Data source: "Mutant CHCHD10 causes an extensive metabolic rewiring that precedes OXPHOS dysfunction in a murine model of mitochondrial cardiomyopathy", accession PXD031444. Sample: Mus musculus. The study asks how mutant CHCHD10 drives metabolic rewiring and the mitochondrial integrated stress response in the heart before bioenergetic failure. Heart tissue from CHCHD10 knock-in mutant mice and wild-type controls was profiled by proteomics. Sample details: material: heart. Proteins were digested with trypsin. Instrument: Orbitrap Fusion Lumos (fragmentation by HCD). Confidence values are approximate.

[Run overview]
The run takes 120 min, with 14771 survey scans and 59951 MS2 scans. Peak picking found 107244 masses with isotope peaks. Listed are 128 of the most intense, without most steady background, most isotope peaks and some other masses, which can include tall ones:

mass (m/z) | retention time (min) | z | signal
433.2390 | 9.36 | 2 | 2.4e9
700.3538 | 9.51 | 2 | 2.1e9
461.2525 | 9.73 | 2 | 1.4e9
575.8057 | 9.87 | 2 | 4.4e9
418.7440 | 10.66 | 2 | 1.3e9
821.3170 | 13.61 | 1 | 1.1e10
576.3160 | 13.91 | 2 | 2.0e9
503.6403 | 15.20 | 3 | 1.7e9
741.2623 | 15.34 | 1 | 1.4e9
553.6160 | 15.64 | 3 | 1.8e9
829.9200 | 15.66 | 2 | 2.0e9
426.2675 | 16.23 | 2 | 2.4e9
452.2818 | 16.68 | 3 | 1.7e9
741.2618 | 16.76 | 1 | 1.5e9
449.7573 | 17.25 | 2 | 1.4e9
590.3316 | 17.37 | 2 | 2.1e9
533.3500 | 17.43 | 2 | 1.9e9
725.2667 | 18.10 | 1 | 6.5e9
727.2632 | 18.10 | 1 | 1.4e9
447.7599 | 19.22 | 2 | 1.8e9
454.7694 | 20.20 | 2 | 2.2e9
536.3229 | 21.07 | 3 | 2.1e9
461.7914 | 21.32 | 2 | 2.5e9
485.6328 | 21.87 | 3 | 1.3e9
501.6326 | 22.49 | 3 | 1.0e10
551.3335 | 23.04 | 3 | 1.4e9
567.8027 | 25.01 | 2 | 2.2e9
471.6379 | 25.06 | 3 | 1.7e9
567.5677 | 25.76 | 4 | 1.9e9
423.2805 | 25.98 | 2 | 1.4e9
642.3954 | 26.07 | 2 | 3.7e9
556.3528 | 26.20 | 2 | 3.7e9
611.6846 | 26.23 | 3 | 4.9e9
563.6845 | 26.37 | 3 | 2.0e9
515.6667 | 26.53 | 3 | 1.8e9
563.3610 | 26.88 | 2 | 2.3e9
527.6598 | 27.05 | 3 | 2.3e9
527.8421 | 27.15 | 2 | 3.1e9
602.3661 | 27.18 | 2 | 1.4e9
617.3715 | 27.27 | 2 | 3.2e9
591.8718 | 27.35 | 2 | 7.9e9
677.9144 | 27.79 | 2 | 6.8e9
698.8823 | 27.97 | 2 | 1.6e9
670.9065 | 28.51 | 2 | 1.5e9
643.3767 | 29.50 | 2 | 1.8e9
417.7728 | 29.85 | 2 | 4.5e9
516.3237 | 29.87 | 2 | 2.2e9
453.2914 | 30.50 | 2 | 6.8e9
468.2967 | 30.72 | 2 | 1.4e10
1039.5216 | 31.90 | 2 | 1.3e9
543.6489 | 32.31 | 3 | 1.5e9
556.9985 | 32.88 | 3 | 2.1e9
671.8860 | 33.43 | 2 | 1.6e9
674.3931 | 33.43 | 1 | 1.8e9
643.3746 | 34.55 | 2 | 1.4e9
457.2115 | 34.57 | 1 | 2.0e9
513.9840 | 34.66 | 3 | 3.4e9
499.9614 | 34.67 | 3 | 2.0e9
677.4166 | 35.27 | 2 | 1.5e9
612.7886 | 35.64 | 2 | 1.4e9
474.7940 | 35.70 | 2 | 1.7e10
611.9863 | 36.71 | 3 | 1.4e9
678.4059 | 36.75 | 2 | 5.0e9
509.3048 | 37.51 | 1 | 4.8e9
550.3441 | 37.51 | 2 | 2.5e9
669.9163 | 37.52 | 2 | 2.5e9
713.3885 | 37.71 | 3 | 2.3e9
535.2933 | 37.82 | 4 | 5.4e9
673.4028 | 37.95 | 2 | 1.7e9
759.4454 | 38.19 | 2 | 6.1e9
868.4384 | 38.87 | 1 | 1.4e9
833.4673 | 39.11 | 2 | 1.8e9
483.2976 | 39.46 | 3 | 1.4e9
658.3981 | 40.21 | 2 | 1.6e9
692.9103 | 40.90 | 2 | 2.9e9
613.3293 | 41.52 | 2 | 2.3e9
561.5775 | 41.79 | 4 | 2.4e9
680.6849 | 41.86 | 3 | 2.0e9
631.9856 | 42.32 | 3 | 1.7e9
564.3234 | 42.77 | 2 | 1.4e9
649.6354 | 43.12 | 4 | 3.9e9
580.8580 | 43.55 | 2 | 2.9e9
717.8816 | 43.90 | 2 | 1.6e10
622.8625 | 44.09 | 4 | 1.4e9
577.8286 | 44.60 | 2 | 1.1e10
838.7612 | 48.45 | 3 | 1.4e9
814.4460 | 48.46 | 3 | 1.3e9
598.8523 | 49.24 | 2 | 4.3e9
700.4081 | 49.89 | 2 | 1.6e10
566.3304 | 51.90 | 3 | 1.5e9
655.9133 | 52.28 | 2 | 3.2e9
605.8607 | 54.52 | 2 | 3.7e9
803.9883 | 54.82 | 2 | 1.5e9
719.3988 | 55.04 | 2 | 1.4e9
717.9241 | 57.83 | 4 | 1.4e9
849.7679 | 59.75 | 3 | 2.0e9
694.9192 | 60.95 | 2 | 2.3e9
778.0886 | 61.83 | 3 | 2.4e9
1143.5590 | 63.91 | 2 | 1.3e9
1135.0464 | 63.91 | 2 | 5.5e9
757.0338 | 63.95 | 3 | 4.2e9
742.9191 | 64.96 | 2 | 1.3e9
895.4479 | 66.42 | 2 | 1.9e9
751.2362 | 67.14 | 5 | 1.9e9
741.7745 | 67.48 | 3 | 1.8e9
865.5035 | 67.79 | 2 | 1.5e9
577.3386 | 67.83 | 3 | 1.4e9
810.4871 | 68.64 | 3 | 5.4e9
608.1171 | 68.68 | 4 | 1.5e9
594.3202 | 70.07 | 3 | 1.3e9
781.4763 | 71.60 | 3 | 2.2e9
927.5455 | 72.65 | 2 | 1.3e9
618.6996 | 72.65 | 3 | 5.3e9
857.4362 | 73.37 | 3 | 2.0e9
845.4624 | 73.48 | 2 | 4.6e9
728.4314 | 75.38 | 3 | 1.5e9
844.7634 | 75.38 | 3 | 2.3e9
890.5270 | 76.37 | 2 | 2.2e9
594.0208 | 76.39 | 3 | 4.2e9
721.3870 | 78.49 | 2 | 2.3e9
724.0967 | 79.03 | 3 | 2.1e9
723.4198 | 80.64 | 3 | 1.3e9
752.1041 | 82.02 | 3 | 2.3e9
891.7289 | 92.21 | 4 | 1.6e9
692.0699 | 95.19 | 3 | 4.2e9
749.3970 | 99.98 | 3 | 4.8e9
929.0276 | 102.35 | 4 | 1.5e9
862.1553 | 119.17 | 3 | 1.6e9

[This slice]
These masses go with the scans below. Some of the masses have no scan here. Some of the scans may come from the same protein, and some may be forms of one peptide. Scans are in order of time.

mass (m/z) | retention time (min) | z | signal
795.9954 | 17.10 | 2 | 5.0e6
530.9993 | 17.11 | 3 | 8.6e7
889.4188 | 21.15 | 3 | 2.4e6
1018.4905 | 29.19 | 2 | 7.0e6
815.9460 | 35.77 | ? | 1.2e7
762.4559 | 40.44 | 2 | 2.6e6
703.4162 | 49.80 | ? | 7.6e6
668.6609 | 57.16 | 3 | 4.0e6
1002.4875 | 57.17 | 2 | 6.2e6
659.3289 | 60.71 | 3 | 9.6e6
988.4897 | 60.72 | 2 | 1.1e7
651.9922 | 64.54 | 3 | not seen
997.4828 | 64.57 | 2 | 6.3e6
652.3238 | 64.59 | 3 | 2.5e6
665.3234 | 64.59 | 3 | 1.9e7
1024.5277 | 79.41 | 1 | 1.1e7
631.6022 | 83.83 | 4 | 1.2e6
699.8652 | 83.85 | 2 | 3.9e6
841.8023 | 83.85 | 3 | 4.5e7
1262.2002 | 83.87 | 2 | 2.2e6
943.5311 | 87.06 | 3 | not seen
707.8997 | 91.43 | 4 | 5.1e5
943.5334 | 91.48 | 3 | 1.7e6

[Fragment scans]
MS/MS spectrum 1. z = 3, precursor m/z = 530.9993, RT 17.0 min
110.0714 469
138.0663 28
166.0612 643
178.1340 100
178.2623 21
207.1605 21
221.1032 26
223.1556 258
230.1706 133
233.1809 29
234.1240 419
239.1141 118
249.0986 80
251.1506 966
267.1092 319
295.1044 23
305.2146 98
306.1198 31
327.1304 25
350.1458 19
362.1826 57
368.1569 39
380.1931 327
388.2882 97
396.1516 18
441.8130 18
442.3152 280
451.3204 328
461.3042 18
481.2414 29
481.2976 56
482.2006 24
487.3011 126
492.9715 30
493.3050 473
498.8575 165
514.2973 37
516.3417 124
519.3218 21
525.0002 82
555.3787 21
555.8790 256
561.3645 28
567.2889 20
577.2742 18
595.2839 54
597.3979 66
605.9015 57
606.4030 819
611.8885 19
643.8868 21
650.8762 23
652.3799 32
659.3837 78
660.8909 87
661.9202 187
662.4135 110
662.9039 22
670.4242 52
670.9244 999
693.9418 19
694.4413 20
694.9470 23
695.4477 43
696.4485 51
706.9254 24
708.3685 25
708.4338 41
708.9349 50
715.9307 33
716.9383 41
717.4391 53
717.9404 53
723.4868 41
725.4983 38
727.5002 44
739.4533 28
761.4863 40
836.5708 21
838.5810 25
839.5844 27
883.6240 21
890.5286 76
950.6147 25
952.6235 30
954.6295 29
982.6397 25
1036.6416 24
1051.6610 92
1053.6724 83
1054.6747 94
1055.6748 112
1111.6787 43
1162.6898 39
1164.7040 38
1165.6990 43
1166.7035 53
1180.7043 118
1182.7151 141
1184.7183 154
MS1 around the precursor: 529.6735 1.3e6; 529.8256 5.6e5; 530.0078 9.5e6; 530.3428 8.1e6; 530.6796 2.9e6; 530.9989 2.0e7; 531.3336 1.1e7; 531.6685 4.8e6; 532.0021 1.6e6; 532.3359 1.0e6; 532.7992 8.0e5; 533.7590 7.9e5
Proposed peptide: IHETNLK[+304.2071]K[+304.2071]
Confidence in the match: confident, 99%
Source protein: Aconitate hydratase, mitochondrial (Aco2, Q99KI0)
Fragment annotation:
- y1, 451.3204
- y2, 883.6240
- y2^2, 442.3152
- y3^2, 498.8575
- y4^2, 555.8790
- y5^2, 606.4030
- y6^2, 670.9244
- y7^2, 739.4533
- y7^3, 493.3050
- b2, 251.1506
- b3, 380.1931
- b4, 481.2414
- b5, 595.2839
- b6, 708.3685
- y5-18^2, 597.3979
- y6-18^2, 661.9202
- y6-17^2, 662.4135
- b3-18, 362.1826
- b5-18, 577.2742
- a2, 223.1556
- a5, 567.2889
- parent-18^3, 525.0002
- int. HE-28, 239.1141
- int. HE-18, 249.0986
- int. HE, 267.1092
- int. HET-18, 350.1458
- int. HET, 368.1569
- int. HETN, 482.2006
- int. TNLK[+304.2071], 761.4863
- immonium H, 110.0714
- tag ion, 305.2146

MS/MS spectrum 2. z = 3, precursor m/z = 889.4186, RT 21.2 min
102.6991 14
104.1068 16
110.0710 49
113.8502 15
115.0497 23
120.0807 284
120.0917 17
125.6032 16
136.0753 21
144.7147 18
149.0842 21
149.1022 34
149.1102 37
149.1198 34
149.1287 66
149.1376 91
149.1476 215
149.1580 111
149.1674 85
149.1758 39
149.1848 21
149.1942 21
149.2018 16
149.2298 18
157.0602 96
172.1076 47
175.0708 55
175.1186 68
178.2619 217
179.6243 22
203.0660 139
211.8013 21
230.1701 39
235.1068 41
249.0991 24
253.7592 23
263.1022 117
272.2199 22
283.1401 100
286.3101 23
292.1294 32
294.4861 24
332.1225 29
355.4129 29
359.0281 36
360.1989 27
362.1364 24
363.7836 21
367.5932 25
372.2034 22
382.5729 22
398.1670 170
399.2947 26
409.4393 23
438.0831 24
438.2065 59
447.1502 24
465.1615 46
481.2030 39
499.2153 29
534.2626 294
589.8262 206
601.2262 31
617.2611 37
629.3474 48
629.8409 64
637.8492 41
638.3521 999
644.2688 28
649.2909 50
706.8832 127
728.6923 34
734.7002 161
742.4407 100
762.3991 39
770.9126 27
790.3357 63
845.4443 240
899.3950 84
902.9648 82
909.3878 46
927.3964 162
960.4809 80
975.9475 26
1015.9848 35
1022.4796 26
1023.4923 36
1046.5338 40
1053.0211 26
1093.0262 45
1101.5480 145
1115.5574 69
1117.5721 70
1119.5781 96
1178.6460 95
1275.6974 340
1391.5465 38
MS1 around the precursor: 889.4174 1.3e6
Proposed peptide: SDFDPGQDTYQHPPK[+304.2071]DSSGQR
Confidence in the match: confident, 99%
Source protein: Aconitate hydratase, mitochondrial (Aco2, Q99KI0)
Fragment annotation:
- y1, 175.1186
- y3, 360.1989
- y5, 534.2626
- y6, 649.2909
- y8, 1178.6460
- y8^2, 589.8262
- y9, 1275.6974
- y9^2, 638.3521
- y10^2, 706.8832
- y11^2, 770.9126
- y13^2, 902.9648
- y14^2, 960.4809
- y16^2, 1053.0211
- y17^2, 1101.5480
- b2, 203.0660
- b4, 465.1615
- b12, 1391.5465
- y9-18^2, 629.3474
- y9-17^2, 629.8409
- y11-17^2, 762.3991
- y17-17^2, 1093.0262
- b3-18, 332.1225
- b4-18, 447.1502
- b6-18, 601.2262
- a2, 175.0708
- int. DF-28, 235.1068
- int. DF, 263.1022
- int. PGQ, 283.1401
- int. YQ, 292.1294
- int. DPGQ, 398.1670
- int. PGQDT, 499.2153
- int. PPK[+304.2071]D, 742.4407
- immonium H, 110.0710
- immonium F, 120.0807
- immonium Y, 136.0753

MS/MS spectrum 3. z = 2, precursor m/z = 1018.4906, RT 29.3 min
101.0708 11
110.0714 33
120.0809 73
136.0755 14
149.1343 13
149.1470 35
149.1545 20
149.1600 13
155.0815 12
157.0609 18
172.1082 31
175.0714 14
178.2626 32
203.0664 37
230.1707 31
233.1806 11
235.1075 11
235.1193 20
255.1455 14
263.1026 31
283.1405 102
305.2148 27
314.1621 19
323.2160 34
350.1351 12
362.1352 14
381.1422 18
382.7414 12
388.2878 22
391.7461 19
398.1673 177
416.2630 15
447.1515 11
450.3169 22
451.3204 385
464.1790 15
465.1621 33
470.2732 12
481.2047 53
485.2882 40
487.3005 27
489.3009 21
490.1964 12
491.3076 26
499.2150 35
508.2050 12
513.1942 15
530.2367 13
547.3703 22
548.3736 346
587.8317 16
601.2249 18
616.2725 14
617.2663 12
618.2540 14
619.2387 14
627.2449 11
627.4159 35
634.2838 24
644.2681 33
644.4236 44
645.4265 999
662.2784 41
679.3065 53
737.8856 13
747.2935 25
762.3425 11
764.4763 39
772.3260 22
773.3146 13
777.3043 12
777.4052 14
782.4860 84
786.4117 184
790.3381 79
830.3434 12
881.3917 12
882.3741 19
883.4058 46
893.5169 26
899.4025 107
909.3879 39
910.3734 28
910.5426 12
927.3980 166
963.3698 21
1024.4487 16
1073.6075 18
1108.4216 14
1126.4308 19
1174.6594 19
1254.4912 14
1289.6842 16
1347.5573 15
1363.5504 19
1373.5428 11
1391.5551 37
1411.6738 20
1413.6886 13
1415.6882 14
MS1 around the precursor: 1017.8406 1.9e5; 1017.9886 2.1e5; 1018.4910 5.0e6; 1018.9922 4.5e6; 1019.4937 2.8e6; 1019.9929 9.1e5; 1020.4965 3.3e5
Compared with scan 2, this peptide measures about 630.27 Da lighter. Shared peaks include that scan's b2, b4 and b12. Shifted by that mass, divided by the ion's charge: that scan's y8 to 548.3736 (y2 here), y9 to 645.4265 (y3 here), y13^2 to 587.8317 (y7^2 here), y16^2 to 737.8856 (y10^2 here), y17^2 to 786.4117 (y11^2 here).
Proposed peptide: SDFDPGQDTYQHPPK[+304.2071]
Confidence in the match: confident, 99%
Source protein: Aconitate hydratase, mitochondrial (Aco2, Q99KI0)
Fragment annotation:
- y1, 451.3204
- y2, 548.3736
- y3, 645.4265
- y4, 782.4860
- y5, 910.5426
- y6, 1073.6075
- y7, 1174.6594
- y7^2, 587.8317
- y8, 1289.6842
- y10^2, 737.8856
- y11^2, 786.4117
- b2, 203.0664
- b3, 350.1351
- b4, 465.1621
- b6, 619.2387
- b7, 747.2935
- b9, 963.3698
- b10, 1126.4308
- b11, 1254.4912
- b12, 1391.5551
- y3-18, 627.4159
- y4-18, 764.4763
- y5-17, 893.5169
- y11-18^2, 777.4052
- b4-18, 447.1515
- b6-18, 601.2249
- b10-18, 1108.4216
- b12-18, 1373.5428
- a2, 175.0714
- a12, 1363.5504
- int. PG, 155.0815
- int. DF-28, 235.1075
- int. HP, 235.1193
- int. DF, 263.1026
- int. PGQ, 283.1405
- int. DPGQ, 398.1673
- int. PGQDT, 499.2150
- int. QDTY, 508.2050
- int. TYQH, 530.2367
- int. PGQDTY, 662.2784
- immonium Q, 101.0708
- immonium H, 110.0714
- immonium F, 120.0809
- immonium Y, 136.0755
- tag ion, 305.2148

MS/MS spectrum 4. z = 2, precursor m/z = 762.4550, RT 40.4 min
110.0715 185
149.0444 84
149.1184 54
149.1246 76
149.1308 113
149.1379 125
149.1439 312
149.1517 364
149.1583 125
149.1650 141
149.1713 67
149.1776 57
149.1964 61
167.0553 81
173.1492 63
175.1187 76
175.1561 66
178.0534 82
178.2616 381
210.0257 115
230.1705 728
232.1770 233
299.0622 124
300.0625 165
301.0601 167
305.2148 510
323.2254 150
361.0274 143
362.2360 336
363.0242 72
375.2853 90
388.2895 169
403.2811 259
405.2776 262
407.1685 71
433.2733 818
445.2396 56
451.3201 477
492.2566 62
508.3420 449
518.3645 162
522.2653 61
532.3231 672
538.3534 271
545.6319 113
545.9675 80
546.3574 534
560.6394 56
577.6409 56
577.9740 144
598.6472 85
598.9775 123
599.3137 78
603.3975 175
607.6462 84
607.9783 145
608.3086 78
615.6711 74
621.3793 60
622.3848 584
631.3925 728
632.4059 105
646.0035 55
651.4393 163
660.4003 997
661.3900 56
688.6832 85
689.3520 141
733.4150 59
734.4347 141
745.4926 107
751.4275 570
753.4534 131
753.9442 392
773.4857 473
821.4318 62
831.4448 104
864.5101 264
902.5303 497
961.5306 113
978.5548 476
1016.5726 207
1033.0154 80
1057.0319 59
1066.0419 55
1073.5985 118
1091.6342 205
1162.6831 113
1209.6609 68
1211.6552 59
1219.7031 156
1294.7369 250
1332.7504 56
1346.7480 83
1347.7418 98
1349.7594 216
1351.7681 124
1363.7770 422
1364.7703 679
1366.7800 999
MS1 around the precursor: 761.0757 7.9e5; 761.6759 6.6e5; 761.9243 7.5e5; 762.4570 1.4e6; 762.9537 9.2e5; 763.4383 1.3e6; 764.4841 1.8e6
Proposed peptide: [+304.2071]-GAINIENGK[+304.2071]
Confidence in the match: confident, 99%
Source protein: Aconitate hydratase, mitochondrial (Aco2, Q99KI0)
Fragment annotation:
- y1, 451.3201
- y2, 508.3420
- y3, 622.3848
- y4, 751.4275
- y5, 864.5101
- y6, 978.5548
- y7, 1091.6342
- y8, 1162.6831
- b1, 362.2360
- b2, 433.2733
- b3, 546.3574
- b4, 660.4003
- b5, 773.4857
- b6, 902.5303
- b7, 1016.5726
- b8, 1073.5985
- y4-18, 733.4150
- y6-17, 961.5306
- a2, 405.2776
- a3, 518.3645
- a4, 632.4059
- a5, 745.4926
- parent-18^2, 753.4534
- parent-17^2, 753.9442
- tag ion, 305.2148

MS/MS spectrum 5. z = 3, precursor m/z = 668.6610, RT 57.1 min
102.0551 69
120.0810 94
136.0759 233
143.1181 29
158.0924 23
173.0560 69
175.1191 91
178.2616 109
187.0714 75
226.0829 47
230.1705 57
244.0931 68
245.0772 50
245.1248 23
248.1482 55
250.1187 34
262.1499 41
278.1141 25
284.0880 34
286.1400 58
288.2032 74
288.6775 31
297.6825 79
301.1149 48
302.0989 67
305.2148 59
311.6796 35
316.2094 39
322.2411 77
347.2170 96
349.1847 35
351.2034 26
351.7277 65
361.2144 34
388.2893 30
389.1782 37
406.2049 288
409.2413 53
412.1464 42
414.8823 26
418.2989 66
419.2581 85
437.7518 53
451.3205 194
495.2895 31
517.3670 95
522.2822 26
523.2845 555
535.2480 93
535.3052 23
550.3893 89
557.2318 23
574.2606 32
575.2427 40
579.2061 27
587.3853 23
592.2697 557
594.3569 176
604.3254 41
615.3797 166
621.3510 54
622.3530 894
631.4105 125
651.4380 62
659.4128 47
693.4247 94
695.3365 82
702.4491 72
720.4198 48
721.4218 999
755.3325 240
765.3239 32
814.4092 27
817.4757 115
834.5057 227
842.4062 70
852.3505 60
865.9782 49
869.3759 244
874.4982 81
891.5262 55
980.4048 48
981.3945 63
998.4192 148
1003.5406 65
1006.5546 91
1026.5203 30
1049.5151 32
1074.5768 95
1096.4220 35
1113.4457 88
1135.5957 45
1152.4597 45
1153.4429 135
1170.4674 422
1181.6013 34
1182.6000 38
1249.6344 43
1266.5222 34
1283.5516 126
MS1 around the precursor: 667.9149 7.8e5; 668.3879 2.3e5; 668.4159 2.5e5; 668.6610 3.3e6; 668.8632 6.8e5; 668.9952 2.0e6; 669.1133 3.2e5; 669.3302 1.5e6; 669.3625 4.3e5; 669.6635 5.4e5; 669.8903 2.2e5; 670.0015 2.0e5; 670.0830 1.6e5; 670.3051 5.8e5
Proposed peptide: [+304.2071]-W[+31.9898]VVIGDENYGEGSSR
Confidence in the match: probable, 90%
Source protein: Aconitate hydratase, mitochondrial (Aco2, Q99KI0)
Fragment annotation:
- y1, 175.1191
- y2, 262.1499
- y3, 349.1847
- y4, 406.2049
- y5, 535.2480
- y6, 592.2697
- y7, 755.3325
- y8, 869.3759
- y9, 998.4192
- y10, 1113.4457
- y10^2, 557.2318
- y11, 1170.4674
- y12, 1283.5516
- b1, 523.2845
- b2, 622.3530
- b3, 721.4218
- b4, 834.5057
- b5, 891.5262
- b6, 1006.5546
- b7, 1135.5957
- b8, 1249.6344
- y1-17, 158.0924
- y2-17, 245.1248
- y4-17, 389.1782
- y6-18, 574.2606
- y6-17, 575.2427
- y8-17, 852.3505
- y9-18, 980.4048
- y9-17, 981.3945
- y10-17, 1096.4220
- y11-18, 1152.4597
- y11-17, 1153.4429
- y12-17, 1266.5222
- a1, 495.2895
- a2, 594.3569
- a3, 693.4247
- int. GD, 173.0560
- int. GE, 187.0714
- int. EN-18, 226.0829
- int. EN, 244.0931
- int. DE, 245.0772
- int. NY-28, 250.1187
- int. NY, 278.1141
- int. GDE-18, 284.0880
- int. IGD, 286.1400
- int. GDE, 302.0989
- immonium E, 102.0551
- immonium Y, 136.0759
- tag ion, 305.2148

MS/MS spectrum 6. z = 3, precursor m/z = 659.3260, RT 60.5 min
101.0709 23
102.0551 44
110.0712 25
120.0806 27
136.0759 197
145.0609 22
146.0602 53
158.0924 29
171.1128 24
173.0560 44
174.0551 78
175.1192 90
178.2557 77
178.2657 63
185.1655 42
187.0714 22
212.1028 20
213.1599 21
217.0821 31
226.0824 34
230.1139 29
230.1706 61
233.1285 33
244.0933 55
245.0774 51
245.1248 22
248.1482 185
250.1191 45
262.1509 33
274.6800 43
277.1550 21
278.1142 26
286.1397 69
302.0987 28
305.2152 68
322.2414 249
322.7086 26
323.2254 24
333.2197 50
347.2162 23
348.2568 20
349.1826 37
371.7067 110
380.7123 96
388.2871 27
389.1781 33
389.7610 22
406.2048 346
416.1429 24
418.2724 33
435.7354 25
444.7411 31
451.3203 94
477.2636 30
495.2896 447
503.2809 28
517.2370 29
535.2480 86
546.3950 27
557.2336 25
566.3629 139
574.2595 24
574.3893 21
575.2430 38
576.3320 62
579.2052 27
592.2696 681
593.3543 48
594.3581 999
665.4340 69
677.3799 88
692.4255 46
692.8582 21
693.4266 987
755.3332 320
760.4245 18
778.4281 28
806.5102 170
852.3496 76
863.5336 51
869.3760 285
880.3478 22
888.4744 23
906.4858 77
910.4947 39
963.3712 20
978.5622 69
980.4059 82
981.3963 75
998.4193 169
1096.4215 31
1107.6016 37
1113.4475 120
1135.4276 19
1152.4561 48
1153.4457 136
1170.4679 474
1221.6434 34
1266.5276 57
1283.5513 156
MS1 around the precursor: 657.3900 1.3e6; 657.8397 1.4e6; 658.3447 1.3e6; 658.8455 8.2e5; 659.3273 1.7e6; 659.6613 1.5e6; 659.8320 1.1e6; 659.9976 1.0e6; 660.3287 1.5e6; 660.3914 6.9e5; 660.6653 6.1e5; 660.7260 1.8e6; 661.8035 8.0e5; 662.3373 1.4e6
Compared with scan 5, the neutral mass is about 28.00 Da lighter. The peaks in common include scan 5's y5, y6, y7, y8, y9, y10, y11 and y12. Moved by the same mass: that scan's b1 to 495.2896, b2 to 594.3581, b3 to 693.4266, b4 to 806.5102, b5 to 863.5336.
Proposed peptide: [+304.2071]-W[+3.9949]VVIGDENYGEGSSR
Confidence in the match: probable, 90%
Source protein: Aconitate hydratase, mitochondrial (Aco2, Q99KI0)
Fragment annotation:
- y1, 175.1192
- y2, 262.1509
- y3, 349.1826
- y4, 406.2048
- y5, 535.2480
- y6, 592.2696
- y7, 755.3332
- y8, 869.3760
- y9, 998.4193
- y10, 1113.4475
- y11, 1170.4679
- y12, 1283.5513
- b1, 495.2896
- b2, 594.3581
- b3, 693.4266
- b4, 806.5102
- b5, 863.5336
- b6, 978.5622
- b7, 1107.6016
- b8, 1221.6434
- y1-17, 158.0924
- y2-17, 245.1248
- y4-17, 389.1781
- y5-18, 517.2370
- y6-18, 574.2595
- y6-17, 575.2430
- y8-17, 852.3496
- y9-18, 980.4059
- y9-17, 981.3963
- y10-17, 1096.4215
- y11-18, 1152.4561
- y11-17, 1153.4457
- y12-17, 1266.5276
- a2, 566.3629
- a3, 665.4340
- int. GS, 145.0609
- int. IG, 171.1128
- int. GD, 173.0560
- int. VI-28, 185.1655
- int. GE, 187.0714
- int. VI, 213.1599
- int. DE-28, 217.0821
- int. EN-18, 226.0824
- int. EN, 244.0933
- int. DE, 245.0774
- int. NY-28, 250.1191
- int. NY, 278.1142
- int. IGD, 286.1397
- int. GDE, 302.0987
- int. GDEN, 416.1429
- immonium E, 102.0551
- immonium Y, 136.0759
- tag ion, 305.2152

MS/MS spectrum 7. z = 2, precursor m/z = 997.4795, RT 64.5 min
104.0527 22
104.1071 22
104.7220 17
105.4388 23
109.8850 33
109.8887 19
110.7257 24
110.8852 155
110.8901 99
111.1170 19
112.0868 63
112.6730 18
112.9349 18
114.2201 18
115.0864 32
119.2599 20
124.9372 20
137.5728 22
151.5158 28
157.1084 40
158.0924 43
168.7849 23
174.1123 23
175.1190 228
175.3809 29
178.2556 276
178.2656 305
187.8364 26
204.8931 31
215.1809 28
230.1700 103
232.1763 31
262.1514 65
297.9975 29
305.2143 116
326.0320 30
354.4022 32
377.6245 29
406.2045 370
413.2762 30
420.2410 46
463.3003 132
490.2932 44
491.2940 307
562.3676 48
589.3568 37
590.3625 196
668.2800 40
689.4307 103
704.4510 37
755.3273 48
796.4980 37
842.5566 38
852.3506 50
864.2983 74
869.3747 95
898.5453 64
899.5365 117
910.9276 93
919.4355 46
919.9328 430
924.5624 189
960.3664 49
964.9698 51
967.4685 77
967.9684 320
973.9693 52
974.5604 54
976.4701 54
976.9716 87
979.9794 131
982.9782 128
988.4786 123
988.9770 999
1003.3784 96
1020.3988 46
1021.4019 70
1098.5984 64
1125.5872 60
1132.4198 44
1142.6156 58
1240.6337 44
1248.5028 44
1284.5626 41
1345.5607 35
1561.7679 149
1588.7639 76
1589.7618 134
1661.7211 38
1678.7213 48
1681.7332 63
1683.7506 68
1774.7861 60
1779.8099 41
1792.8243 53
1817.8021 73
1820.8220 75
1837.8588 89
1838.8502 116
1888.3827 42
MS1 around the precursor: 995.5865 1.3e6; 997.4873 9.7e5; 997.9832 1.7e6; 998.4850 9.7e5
Relative to scan 5, this peptide measures about 10.02 Da lighter. Shared peaks include scan 5's y1, y2, y4, y7 and y8. Moved by the same mass: scan 5's b7 to 1125.5872.
Proposed peptide: [+304.2071]-WVVIGDENYGEGSSR, carrying a sodium ion in place of a proton (+21.982 Da) at an undetermined site
Confidence in the match: probable, 90%
Source protein: Aconitate hydratase, mitochondrial (Aco2, Q99KI0)
Fragment annotation:
- y1, 175.1190
- y2, 262.1514
- y4, 406.2045
- y7, 755.3273
- y8, 869.3747
- y9, 1020.3988
- b1, 491.2940
- b2, 590.3625
- b3, 689.4307
- b6, 974.5604
- b7, 1125.5872
- b11, 1588.7639
- y1-18, 157.1084
- y1-17, 158.0924
- y8-17, 852.3506
- y9-17, 1003.3784
- a1, 463.3003
- a2, 562.3676
- parent-18^2, 988.4786
- parent-17^2, 988.9770
- immonium R-17, 112.0868
- tag ion, 305.2143
- b11+i, 1589.7618

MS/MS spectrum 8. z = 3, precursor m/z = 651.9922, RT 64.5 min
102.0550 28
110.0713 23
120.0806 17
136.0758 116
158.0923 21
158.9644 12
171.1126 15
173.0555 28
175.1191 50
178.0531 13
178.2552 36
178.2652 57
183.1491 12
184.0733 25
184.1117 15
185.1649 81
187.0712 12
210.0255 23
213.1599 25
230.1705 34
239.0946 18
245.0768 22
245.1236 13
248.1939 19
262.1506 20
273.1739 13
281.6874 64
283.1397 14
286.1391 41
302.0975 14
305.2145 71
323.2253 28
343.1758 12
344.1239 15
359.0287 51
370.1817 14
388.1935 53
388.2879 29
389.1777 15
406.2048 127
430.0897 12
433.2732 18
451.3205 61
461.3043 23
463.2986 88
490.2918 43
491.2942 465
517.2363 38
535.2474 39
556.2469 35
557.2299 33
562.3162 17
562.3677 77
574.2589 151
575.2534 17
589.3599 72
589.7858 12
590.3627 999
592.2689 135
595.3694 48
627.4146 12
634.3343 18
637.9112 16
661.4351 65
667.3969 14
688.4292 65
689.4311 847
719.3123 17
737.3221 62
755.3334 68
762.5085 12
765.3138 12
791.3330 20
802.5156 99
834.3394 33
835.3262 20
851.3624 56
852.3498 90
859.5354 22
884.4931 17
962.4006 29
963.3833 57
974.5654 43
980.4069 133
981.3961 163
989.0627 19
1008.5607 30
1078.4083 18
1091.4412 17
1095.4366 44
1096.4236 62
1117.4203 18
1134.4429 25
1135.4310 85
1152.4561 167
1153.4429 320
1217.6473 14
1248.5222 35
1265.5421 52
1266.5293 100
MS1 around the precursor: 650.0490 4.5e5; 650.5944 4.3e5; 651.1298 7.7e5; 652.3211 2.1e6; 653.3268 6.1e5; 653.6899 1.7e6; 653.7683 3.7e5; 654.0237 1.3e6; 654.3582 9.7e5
Proposed peptide: unidentified

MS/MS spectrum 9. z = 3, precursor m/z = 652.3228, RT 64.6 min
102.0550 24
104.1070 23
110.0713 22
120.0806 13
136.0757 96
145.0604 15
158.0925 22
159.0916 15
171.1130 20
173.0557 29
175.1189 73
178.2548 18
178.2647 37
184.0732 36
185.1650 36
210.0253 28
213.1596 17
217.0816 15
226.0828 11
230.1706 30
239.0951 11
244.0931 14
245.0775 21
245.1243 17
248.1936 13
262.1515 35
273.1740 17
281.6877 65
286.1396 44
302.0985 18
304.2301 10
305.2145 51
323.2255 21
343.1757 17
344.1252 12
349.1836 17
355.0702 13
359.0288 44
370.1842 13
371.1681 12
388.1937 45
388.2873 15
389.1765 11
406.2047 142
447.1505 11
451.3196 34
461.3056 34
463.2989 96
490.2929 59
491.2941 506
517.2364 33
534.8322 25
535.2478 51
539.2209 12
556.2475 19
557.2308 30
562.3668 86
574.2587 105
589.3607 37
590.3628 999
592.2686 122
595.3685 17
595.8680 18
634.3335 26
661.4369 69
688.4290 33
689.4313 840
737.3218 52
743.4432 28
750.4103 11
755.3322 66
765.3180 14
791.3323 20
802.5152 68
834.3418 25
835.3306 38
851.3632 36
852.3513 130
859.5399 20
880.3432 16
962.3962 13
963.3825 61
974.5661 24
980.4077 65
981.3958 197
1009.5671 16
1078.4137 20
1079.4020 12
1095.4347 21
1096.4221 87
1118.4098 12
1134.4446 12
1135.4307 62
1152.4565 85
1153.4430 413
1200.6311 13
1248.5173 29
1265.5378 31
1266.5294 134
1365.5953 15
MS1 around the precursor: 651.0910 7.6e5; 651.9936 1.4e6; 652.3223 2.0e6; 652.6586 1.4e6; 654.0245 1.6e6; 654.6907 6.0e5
Against scan 6, the neutral mass is about 21.01 Da lighter. Recurring here: scan 6's y1, y2, y3, y4, y5, y6 and y7. Shifted by that mass: that scan's b8 to 1200.6311.
Proposed peptide: [+304.2071]-WVVIGDEN[-17.0265]YGEGSSR
Confidence in the match: likely, 75%
Source protein: Aconitate hydratase, mitochondrial (Aco2, Q99KI0), if the peptide is right
Fragment annotation:
- y1, 175.1189
- y2, 262.1515
- y3, 349.1836
- y4, 406.2047
- y5, 535.2478
- y6, 592.2686
- y7, 755.3322
- y8, 852.3513
- y9, 981.3958
- y10, 1096.4221
- y11, 1153.4430
- y12, 1266.5294
- y13, 1365.5953
- b1, 491.2941
- b2, 590.3628
- b3, 689.4313
- b4, 802.5152
- b5, 859.5399
- b6, 974.5661
- b8, 1200.6311
- y1-17, 158.0925
- y2-17, 245.1243
- y4-18, 388.1937
- y4-17, 389.1765
- y5-18, 517.2364
- y6-18, 574.2587
- y7-18, 737.3218
- y8-18, 834.3418
- y8-17, 835.3306
- y9-18, 963.3825
- y10-18, 1078.4137
- y10-17, 1079.4020
- y11-18, 1135.4307
- y12-18, 1248.5173
- a1, 463.2989
- a2, 562.3668
- a3, 661.4369
- int. GS, 145.0604
- int. IG, 171.1130
- int. GD, 173.0557
- int. VI-28, 185.1650
- int. VI, 213.1596
- int. DE-28, 217.0816
- int. GEG-18, 226.0828
- int. GEG, 244.0931
- int. DE, 245.0775
- int. IGD, 286.1396
- int. GDE, 302.0985
- int. EN[-17.0265]YG, 447.1505
- immonium E, 102.0550
- immonium Y, 136.0757
- immonium W, 159.0916
- tag ion, 305.2145

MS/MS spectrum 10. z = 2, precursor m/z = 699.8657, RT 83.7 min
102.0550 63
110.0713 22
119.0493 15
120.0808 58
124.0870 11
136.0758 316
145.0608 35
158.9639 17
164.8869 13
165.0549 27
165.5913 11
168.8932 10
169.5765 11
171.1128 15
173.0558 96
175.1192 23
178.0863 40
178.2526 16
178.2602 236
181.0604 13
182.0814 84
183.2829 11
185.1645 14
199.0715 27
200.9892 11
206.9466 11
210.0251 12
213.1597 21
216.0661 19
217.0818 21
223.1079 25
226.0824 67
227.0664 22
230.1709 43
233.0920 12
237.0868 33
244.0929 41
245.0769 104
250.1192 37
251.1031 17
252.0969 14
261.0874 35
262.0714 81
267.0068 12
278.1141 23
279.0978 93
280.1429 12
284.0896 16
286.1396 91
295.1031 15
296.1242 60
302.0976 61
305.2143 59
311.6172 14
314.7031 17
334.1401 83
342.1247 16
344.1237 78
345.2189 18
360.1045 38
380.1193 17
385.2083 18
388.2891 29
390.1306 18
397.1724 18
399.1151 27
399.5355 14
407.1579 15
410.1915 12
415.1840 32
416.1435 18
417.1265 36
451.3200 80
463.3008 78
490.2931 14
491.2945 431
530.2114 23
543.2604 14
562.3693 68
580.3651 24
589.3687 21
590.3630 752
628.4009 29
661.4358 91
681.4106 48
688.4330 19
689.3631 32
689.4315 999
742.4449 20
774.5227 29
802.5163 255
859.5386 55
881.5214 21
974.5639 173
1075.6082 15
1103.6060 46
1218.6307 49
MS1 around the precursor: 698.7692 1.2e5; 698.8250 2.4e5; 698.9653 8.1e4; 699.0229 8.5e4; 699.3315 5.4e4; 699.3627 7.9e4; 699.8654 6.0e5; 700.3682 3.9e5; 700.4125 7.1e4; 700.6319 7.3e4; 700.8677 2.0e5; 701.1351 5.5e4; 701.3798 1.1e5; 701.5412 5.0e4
Relative to scan 7, the neutral mass is about 595.23 Da lighter. The peaks in common include that scan's b1, b2, b3 and b6.
Proposed peptide: [+304.2071]-WVVIGDENY
Confidence in the match: confident, 99%
Source protein: Aconitate hydratase, mitochondrial (Aco2, Q99KI0)
Fragment annotation:
- y1, 182.0814
- y2, 296.1242
- b1, 491.2945
- b2, 590.3630
- b3, 689.4315
- b4, 802.5163
- b5, 859.5386
- b6, 974.5639
- b7, 1103.6060
- y2-18, 278.1141
- y2-17, 279.0978
- y3-18, 407.1579
- a1, 463.3008
- a2, 562.3693
- a3, 661.4358
- a4, 774.5227
- a7, 1075.6082
- int. GD-28, 145.0608
- int. IG, 171.1128
- int. GD, 173.0558
- int. VI-28, 185.1645
- int. VI, 213.1597
- int. DE-28, 217.0818
- int. EN-18, 226.0824
- int. DE-18, 227.0664
- int. EN, 244.0929
- int. DE, 245.0769
- int. GDE-18, 284.0896
- int. IGD, 286.1396
- int. GDE, 302.0976
- int. VIGD, 385.2083
- int. IGDE, 415.1840
- int. GDEN, 416.1435
- immonium E, 102.0550
- immonium Y, 136.0758
- tag ion, 305.2143

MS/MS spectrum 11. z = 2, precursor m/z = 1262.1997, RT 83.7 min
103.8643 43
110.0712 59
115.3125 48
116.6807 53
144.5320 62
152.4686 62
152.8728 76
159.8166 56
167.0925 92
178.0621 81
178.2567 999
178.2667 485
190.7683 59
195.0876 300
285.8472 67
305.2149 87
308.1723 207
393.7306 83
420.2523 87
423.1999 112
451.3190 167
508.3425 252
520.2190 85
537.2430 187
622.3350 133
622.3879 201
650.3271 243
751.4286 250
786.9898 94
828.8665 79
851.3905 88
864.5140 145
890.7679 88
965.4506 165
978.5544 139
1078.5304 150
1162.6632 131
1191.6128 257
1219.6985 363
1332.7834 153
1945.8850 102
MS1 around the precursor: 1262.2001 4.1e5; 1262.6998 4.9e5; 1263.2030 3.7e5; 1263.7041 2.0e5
Relative to scan 4, the neutral mass is about 999.49 Da heavier. The peaks in common include that scan's y1, y2, y3, y4, y5 and y6.
Proposed peptide: GHLDNISNNLLIGAINIENGK[+304.2071]
Confidence in the match: confident, 99%
Source protein: Aconitate hydratase, mitochondrial (Aco2, Q99KI0)
Fragment annotation:
- y1, 451.3190
- y2, 508.3425
- y3, 622.3879
- y4, 751.4286
- y5, 864.5140
- y6, 978.5544
- y9, 1219.6985
- y10, 1332.7834
- b2, 195.0876
- b3, 308.1723
- b4, 423.1999
- b5, 537.2430
- b6, 650.3271
- b9, 965.4506
- b10, 1078.5304
- b11, 1191.6128
- b5-17, 520.2190
- a2, 167.0925
- a6, 622.3350
- immonium H, 110.0712
- tag ion, 305.2149

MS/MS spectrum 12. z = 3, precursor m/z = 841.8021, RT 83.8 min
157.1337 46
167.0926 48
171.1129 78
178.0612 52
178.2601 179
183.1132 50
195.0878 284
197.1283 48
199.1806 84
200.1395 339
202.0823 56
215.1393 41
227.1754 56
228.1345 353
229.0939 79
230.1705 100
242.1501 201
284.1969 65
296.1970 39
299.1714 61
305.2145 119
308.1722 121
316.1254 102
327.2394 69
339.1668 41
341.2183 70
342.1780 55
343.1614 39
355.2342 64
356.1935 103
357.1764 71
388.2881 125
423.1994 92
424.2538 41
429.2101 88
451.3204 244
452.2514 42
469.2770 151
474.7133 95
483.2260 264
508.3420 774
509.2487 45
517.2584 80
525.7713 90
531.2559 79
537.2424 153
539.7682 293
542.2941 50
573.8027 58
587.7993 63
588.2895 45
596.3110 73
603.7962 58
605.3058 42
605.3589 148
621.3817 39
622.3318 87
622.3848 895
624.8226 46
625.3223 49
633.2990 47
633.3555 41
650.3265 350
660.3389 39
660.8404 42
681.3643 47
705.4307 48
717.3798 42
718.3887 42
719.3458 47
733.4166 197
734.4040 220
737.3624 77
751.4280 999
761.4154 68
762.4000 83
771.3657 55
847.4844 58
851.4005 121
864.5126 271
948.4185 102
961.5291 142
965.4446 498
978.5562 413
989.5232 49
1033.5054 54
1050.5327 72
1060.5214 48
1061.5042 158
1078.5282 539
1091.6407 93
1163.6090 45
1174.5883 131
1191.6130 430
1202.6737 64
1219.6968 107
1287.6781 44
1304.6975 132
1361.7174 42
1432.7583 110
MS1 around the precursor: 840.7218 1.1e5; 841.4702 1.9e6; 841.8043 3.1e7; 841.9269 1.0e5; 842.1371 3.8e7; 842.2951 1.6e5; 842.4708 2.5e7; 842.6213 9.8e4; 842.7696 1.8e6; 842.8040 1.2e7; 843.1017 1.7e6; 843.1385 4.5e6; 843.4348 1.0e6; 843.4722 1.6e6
Same neutral mass as scan 11, at another charge and at about the same time. The peaks in common include that scan's b11, y1, y2, y3, y4, y5, y6 and y9.
Proposed peptide: GHLDNISNNLLIGAINIENGK[+304.2071]
Confidence in the match: confident, 99%
Source protein: Aconitate hydratase, mitochondrial (Aco2, Q99KI0)
Fragment annotation:
- y1, 451.3204
- y2, 508.3420
- y3, 622.3848
- y4, 751.4280
- y5, 864.5126
- y6, 978.5562
- y7, 1091.6407
- y9, 1219.6968
- b2, 195.0878
- b3, 308.1722
- b4, 423.1994
- b5, 537.2424
- b6, 650.3265
- b7, 737.3624
- b8, 851.4005
- b9, 965.4446
- b9^2, 483.2260
- b10, 1078.5282
- b10^2, 539.7682
- b11, 1191.6130
- b11^2, 596.3110
- b12, 1304.6975
- b13, 1361.7174
- b13^2, 681.3643
- b14, 1432.7583
- y3-17, 605.3589
- y4-18, 733.4166
- y4-17, 734.4040
- y5-17, 847.4844
- y6-17, 961.5291
- y9-17, 1202.6737
- b6-17, 633.2990
- b7-18, 719.3458
- b9-17, 948.4185
- b9-17^2, 474.7133
- b10-18, 1060.5214
- b10-17, 1061.5042
- b10-17^2, 531.2559
- b11-17, 1174.5883
- b11-17^2, 587.7993
- b12-17, 1287.6781
- a2, 167.0926
- a5, 509.2487
- a6, 622.3318
- a10, 1050.5327
- int. IG, 171.1129
- int. LL-28, 199.1806
- int. NI-28, 200.1395
- int. SN, 202.0823
- int. LL, 227.1754
- int. NI, 228.1345
- int. NN, 229.0939
- int. IGA, 242.1501
- int. LIG, 284.1969
- int. AIN, 299.1714
- int. SNN, 316.1254
- int. NIE-18, 339.1668
- int. NLL, 341.2183
- int. NNL, 342.1780
- int. LDN, 343.1614
- int. LIGA, 355.2342
- int. GAIN, 356.1935
- int. NIE, 357.1764
- int. NISN, 429.2101
- tag ion, 305.2145

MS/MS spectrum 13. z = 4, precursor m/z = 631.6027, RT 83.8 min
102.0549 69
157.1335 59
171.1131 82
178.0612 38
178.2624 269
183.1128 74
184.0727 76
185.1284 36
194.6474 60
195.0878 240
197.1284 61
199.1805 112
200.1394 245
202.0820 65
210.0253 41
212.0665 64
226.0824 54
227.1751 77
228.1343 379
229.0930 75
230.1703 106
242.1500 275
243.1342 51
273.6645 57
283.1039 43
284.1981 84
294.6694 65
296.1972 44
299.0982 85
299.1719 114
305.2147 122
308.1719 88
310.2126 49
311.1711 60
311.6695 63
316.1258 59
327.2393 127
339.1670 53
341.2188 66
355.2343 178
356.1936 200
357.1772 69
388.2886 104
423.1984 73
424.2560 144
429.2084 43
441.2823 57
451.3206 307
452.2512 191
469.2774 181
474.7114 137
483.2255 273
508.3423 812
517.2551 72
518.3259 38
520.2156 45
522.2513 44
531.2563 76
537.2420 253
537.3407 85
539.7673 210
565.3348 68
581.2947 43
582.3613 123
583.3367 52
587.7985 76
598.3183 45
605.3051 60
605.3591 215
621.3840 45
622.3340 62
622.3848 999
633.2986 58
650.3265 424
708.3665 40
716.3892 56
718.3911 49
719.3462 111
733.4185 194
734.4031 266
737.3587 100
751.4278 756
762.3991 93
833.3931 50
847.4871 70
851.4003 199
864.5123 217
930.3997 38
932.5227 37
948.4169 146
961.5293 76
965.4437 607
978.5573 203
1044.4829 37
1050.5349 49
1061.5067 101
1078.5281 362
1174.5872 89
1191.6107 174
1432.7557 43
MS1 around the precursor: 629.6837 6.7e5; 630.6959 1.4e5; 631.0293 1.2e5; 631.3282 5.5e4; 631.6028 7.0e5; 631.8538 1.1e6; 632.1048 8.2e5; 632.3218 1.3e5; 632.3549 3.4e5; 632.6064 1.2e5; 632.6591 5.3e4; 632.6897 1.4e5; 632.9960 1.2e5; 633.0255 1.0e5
Same neutral mass as scan 12, at another charge and at about the same time. The peaks in common include scan 12's b11, b14, y1, y2, y3, y4, y5 and y6.
Proposed peptide: GHLDNISNNLLIGAINIENGK[+304.2071]
Confidence in the match: confident, 99%
Source protein: Aconitate hydratase, mitochondrial (Aco2, Q99KI0)
Fragment annotation:
- y1, 451.3206
- y2, 508.3423
- y3, 622.3848
- y4, 751.4278
- y5, 864.5123
- y6, 978.5573
- b2, 195.0878
- b3, 308.1719
- b4, 423.1984
- b5, 537.2420
- b6, 650.3265
- b7, 737.3587
- b8, 851.4003
- b9, 965.4437
- b9^2, 483.2255
- b10, 1078.5281
- b10^2, 539.7673
- b11, 1191.6107
- b14, 1432.7557
- y3-17, 605.3591
- y4-18, 733.4185
- y4-17, 734.4031
- y5-17, 847.4871
- y6-17, 961.5293
- b5-17, 520.2156
- b6-17, 633.2986
- b7-18, 719.3462
- b8-18, 833.3931
- b9-17, 948.4169
- b9-17^2, 474.7114
- b10-17, 1061.5067
- b10-17^2, 531.2563
- b11-17, 1174.5872
- b11-17^2, 587.7985
- b14-17^2, 708.3665
- a6, 622.3340
- a10, 1050.5349
- int. AI-28, 157.1335
- int. IG, 171.1131
- int. SN-18, 184.0727
- int. AI, 185.1284
- int. LL-28, 199.1805
- int. NI-28, 200.1394
- int. SN, 202.0820
- int. LL, 227.1751
- int. NI, 228.1343
- int. NN, 229.0930
- int. IGA, 242.1500
- int. IE, 243.1342
- int. LIG, 284.1981
- int. AIN, 299.1719
- int. SNN, 316.1258
- int. NIE-18, 339.1670
- int. NLL, 341.2188
- int. LIGA, 355.2343
- int. GAIN, 356.1936
- int. NIE, 357.1772
- int. NISN, 429.2084
- immonium E, 102.0549
- tag ion, 305.2147

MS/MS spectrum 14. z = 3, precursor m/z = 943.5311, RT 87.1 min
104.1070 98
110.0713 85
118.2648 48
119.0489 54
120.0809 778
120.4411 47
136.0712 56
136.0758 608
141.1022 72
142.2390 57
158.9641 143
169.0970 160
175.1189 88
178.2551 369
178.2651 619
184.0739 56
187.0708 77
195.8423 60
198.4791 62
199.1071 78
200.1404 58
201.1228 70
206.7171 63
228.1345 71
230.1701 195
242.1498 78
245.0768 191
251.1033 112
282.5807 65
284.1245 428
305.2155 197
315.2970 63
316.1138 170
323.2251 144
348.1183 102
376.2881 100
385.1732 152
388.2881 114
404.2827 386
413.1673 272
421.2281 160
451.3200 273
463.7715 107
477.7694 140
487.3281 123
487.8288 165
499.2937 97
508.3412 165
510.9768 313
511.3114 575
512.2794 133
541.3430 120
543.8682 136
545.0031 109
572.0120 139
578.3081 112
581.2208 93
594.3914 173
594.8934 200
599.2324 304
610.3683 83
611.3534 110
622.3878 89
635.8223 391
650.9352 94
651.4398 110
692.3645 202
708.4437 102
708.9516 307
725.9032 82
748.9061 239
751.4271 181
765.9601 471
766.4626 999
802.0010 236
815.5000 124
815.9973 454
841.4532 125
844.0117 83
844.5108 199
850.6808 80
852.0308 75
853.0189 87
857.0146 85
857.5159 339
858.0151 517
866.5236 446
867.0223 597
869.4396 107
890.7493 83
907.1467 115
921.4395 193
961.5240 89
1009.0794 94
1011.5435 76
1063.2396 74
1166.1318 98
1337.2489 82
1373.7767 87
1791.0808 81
Against scan 11, this peptide measures about 305.19 Da heavier. The peaks in common include that scan's y1, y2, y3 and y4.
Proposed peptide: [+304.2071]-GHLDNISNN[+0.9840]LLIGAINIENGK[+304.2071]
Confidence in the match: probable, 85%
Source protein: Aconitate hydratase, mitochondrial (Aco2, Q99KI0)
Fragment annotation:
- y1, 451.3200
- y2, 508.3412
- y3, 622.3878
- y4, 751.4271
- b2, 499.2937
- b5, 841.4532
- b5^2, 421.2281
- b6^2, 477.7694
- b8^2, 578.3081
- b9^2, 635.8223
- b10^2, 692.3645
- b11^2, 748.9061
- y6-17, 961.5240
- b7-18^2, 512.2794
- immonium H, 110.0713
- tag ion, 305.2155

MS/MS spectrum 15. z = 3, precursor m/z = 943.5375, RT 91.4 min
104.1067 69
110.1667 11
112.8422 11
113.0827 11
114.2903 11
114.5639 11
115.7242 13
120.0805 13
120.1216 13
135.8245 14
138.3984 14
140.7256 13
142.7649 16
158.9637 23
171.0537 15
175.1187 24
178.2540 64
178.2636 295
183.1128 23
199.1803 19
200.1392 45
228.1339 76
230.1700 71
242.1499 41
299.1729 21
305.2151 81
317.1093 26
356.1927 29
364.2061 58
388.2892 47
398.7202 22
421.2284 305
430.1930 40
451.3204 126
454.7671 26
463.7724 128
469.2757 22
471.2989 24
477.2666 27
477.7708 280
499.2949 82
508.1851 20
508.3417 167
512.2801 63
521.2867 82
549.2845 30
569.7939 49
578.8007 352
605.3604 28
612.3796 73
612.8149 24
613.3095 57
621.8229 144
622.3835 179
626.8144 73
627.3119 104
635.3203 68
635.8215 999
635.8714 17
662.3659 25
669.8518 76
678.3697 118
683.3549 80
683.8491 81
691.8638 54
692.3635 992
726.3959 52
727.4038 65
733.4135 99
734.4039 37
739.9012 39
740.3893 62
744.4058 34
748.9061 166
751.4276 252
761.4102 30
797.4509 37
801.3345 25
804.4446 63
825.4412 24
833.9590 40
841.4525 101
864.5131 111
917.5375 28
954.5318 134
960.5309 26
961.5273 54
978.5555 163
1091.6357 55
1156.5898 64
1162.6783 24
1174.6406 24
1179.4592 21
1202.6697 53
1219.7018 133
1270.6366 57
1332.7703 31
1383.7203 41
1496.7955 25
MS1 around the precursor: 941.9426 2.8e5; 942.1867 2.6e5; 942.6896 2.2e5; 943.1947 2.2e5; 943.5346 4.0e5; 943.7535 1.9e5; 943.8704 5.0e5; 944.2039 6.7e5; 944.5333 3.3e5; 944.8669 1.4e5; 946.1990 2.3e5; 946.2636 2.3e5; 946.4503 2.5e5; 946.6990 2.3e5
Same precursor as scan 14, but 4 min later. A modification may sit on another residue here, which would move the fragments between the two sites. Shared peaks include scan 14's b6^2, b9^2, b10^2, b11^2, y1, y2, y3 and y4.
Proposed peptide: [+304.2071]-GHLDNISN[+0.9840]NLLIGAINIENGK[+304.2071]
Confidence in the match: probable, 90%
Source protein: Aconitate hydratase, mitochondrial (Aco2, Q99KI0)
Fragment annotation:
- y1, 451.3204
- y2, 508.3417
- y3, 622.3835
- y4, 751.4276
- y5, 864.5131
- y6, 978.5555
- y7, 1091.6357
- y8, 1162.6783
- y9, 1219.7018
- y10, 1332.7703
- b2, 499.2949
- b3, 612.3796
- b4, 727.4038
- b4^2, 364.2061
- b5, 841.4525
- b5^2, 421.2284
- b6, 954.5318
- b6^2, 477.7708
- b7^2, 521.2867
- b8, 1156.5898
- b8^2, 578.8007
- b9, 1270.6366
- b9^2, 635.8215
- b10, 1383.7203
- b10^2, 692.3635
- b11, 1496.7955
- b11^2, 748.9061
- b13^2, 833.9590
- y3-17, 605.3604
- y4-18, 733.4135
- y4-17, 734.4039
- y6-17, 961.5273
- y9-17, 1202.6697
- b7-18^2, 512.2801
- b8-18^2, 569.7939
- b9-18^2, 626.8144
- b9-17^2, 627.3119
- b10-18^2, 683.3549
- b10-17^2, 683.8491
- b11-18^2, 739.9012
- b11-17^2, 740.3893
- b13-17^2, 825.4412
- a2, 471.2989
- int. NI-28, 200.1392
- int. NI, 228.1339
- int. IGA, 242.1499
- int. AIN, 299.1729
- int. SN[+0.9840]N, 317.1093
- int. GAIN, 356.1927
- int. DNIS, 430.1930
- tag ion, 305.2151

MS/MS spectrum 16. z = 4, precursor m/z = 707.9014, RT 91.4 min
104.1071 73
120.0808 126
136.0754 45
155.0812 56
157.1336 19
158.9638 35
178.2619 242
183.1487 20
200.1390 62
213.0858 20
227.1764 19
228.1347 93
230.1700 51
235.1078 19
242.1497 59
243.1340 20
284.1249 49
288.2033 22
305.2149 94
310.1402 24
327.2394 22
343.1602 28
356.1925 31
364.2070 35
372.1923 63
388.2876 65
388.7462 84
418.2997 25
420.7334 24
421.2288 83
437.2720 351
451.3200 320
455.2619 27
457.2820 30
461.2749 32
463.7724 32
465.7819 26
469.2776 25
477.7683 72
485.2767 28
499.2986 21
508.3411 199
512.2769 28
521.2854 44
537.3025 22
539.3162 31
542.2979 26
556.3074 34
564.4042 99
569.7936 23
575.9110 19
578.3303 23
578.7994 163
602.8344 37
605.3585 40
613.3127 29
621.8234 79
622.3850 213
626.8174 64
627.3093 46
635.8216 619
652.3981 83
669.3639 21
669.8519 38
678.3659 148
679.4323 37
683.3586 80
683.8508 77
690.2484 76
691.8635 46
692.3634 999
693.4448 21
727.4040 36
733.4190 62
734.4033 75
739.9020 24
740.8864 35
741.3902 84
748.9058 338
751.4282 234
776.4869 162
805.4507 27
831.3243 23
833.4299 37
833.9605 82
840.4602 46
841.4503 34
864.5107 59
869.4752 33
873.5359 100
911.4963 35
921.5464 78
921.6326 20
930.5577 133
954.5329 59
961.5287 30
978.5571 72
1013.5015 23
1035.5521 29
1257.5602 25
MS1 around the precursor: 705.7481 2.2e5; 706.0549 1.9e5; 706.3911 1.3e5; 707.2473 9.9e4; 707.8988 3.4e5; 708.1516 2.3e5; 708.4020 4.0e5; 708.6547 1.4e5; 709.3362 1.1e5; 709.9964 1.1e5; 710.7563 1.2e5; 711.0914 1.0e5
The same neutral mass as scan 14, in a different charge state, but 4 min later. A modification may sit on another residue here, which would move the fragments between the two sites. Shared peaks include scan 14's b6^2, b9^2, b10^2, b11^2, y1, y2, y3 and y4.
Proposed peptide: [+304.2071]-GHLDNISN[+0.9840]NLLIGAINIENGK[+304.2071]
Confidence in the match: probable, 85%
Other candidates: [+304.2071]-GHLDNISNN[+0.9840]LLIGAINIENGK[+304.2071] (unlikely, 10%)
Positional isomers that this scan does not fully resolve.
Source protein: Aconitate hydratase, mitochondrial (Aco2, Q99KI0)
Fragment annotation for the leading candidate:
- y1, 451.3200
- y2, 508.3411
- y3, 622.3850
- y4, 751.4282
- y5, 864.5107
- y6, 978.5571
- b2, 499.2986
- b4, 727.4040
- b4^2, 364.2070
- b5, 841.4503
- b5^2, 421.2288
- b6, 954.5329
- b6^2, 477.7683
- b7^2, 521.2854
- b8^2, 578.7994
- b9^2, 635.8216
- b10^2, 692.3634
- b11^2, 748.9058
- b12^2, 805.4507
- b13^2, 833.9605
- b14^2, 869.4752
- y3-17, 605.3585
- y4-18, 733.4190
- y4-17, 734.4033
- y6-17, 961.5287
- b7-18^2, 512.2769
- b8-18^2, 569.7936
- b9-18^2, 626.8174
- b9-17^2, 627.3093
- b10-18^2, 683.3586
- b10-17^2, 683.8508
- b11-18^2, 739.9020
- int. NI-28, 200.1390
- int. LL, 227.1764
- int. NI, 228.1347
- int. IGA, 242.1497
- int. IE, 243.1340
- int. LDN, 343.1602
- int. GAIN, 356.1925
- tag ion, 305.2149

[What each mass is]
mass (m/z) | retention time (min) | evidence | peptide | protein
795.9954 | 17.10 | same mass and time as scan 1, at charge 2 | IHETNLK[+304.2071]K[+304.2071] | Aco2
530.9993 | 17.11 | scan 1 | IHETNLK[+304.2071]K[+304.2071] | Aco2
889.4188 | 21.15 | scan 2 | SDFDPGQDTYQHPPK[+304.2071]DSSGQR | Aco2
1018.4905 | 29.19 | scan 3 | SDFDPGQDTYQHPPK[+304.2071] | Aco2
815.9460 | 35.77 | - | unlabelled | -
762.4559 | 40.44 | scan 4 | [+304.2071]-GAINIENGK[+304.2071] | Aco2
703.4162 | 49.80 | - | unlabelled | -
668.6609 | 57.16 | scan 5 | [+304.2071]-W[+31.9898]VVIGDENYGEGSSR | Aco2
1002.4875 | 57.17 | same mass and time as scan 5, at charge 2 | [+304.2071]-W[+31.9898]VVIGDENYGEGSSR | Aco2
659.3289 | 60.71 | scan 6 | [+304.2071]-W[+3.9949]VVIGDENYGEGSSR | Aco2
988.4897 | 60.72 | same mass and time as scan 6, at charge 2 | [+304.2071]-W[+3.9949]VVIGDENYGEGSSR | Aco2
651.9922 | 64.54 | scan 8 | unlabelled | -
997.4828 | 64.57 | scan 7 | [+304.2071]-WVVIGDENYGEGSSR with a sodium ion in place of a proton (+21.982 Da); the site is not settled | Aco2
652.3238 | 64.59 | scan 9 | [+304.2071]-WVVIGDEN[-17.0265]YGEGSSR (uncertain) | Aco2, if the peptide is right
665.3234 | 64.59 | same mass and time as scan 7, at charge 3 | [+304.2071]-WVVIGDENYGEGSSR plus a sodium ion in place of a proton (+21.982 Da), site not determined | Aco2
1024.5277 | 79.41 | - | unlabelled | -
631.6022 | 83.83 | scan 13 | GHLDNISNNLLIGAINIENGK[+304.2071] | Aco2
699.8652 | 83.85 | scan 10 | [+304.2071]-WVVIGDENY | Aco2
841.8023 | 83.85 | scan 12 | GHLDNISNNLLIGAINIENGK[+304.2071] | Aco2
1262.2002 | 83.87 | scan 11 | GHLDNISNNLLIGAINIENGK[+304.2071] | Aco2
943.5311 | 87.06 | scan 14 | [+304.2071]-GHLDNISNN[+0.9840]LLIGAINIENGK[+304.2071] | Aco2
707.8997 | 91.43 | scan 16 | [+304.2071]-GHLDNISN[+0.9840]NLLIGAINIENGK[+304.2071] (site uncertain) | Aco2
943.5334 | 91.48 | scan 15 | [+304.2071]-GHLDNISN[+0.9840]NLLIGAINIENGK[+304.2071] | Aco2

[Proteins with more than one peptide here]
- Scans 1, 2, 3, 4, 5, 6, 7, 10, 11, 12, 13, 14, 15 and 16: 7 peptides of Aconitate hydratase, mitochondrial (Aco2, Q99KI0). These scans cover residues 535-555, 608-628, 657-671 and 694-701 of its 780 residues. Scan 9 may belong here too.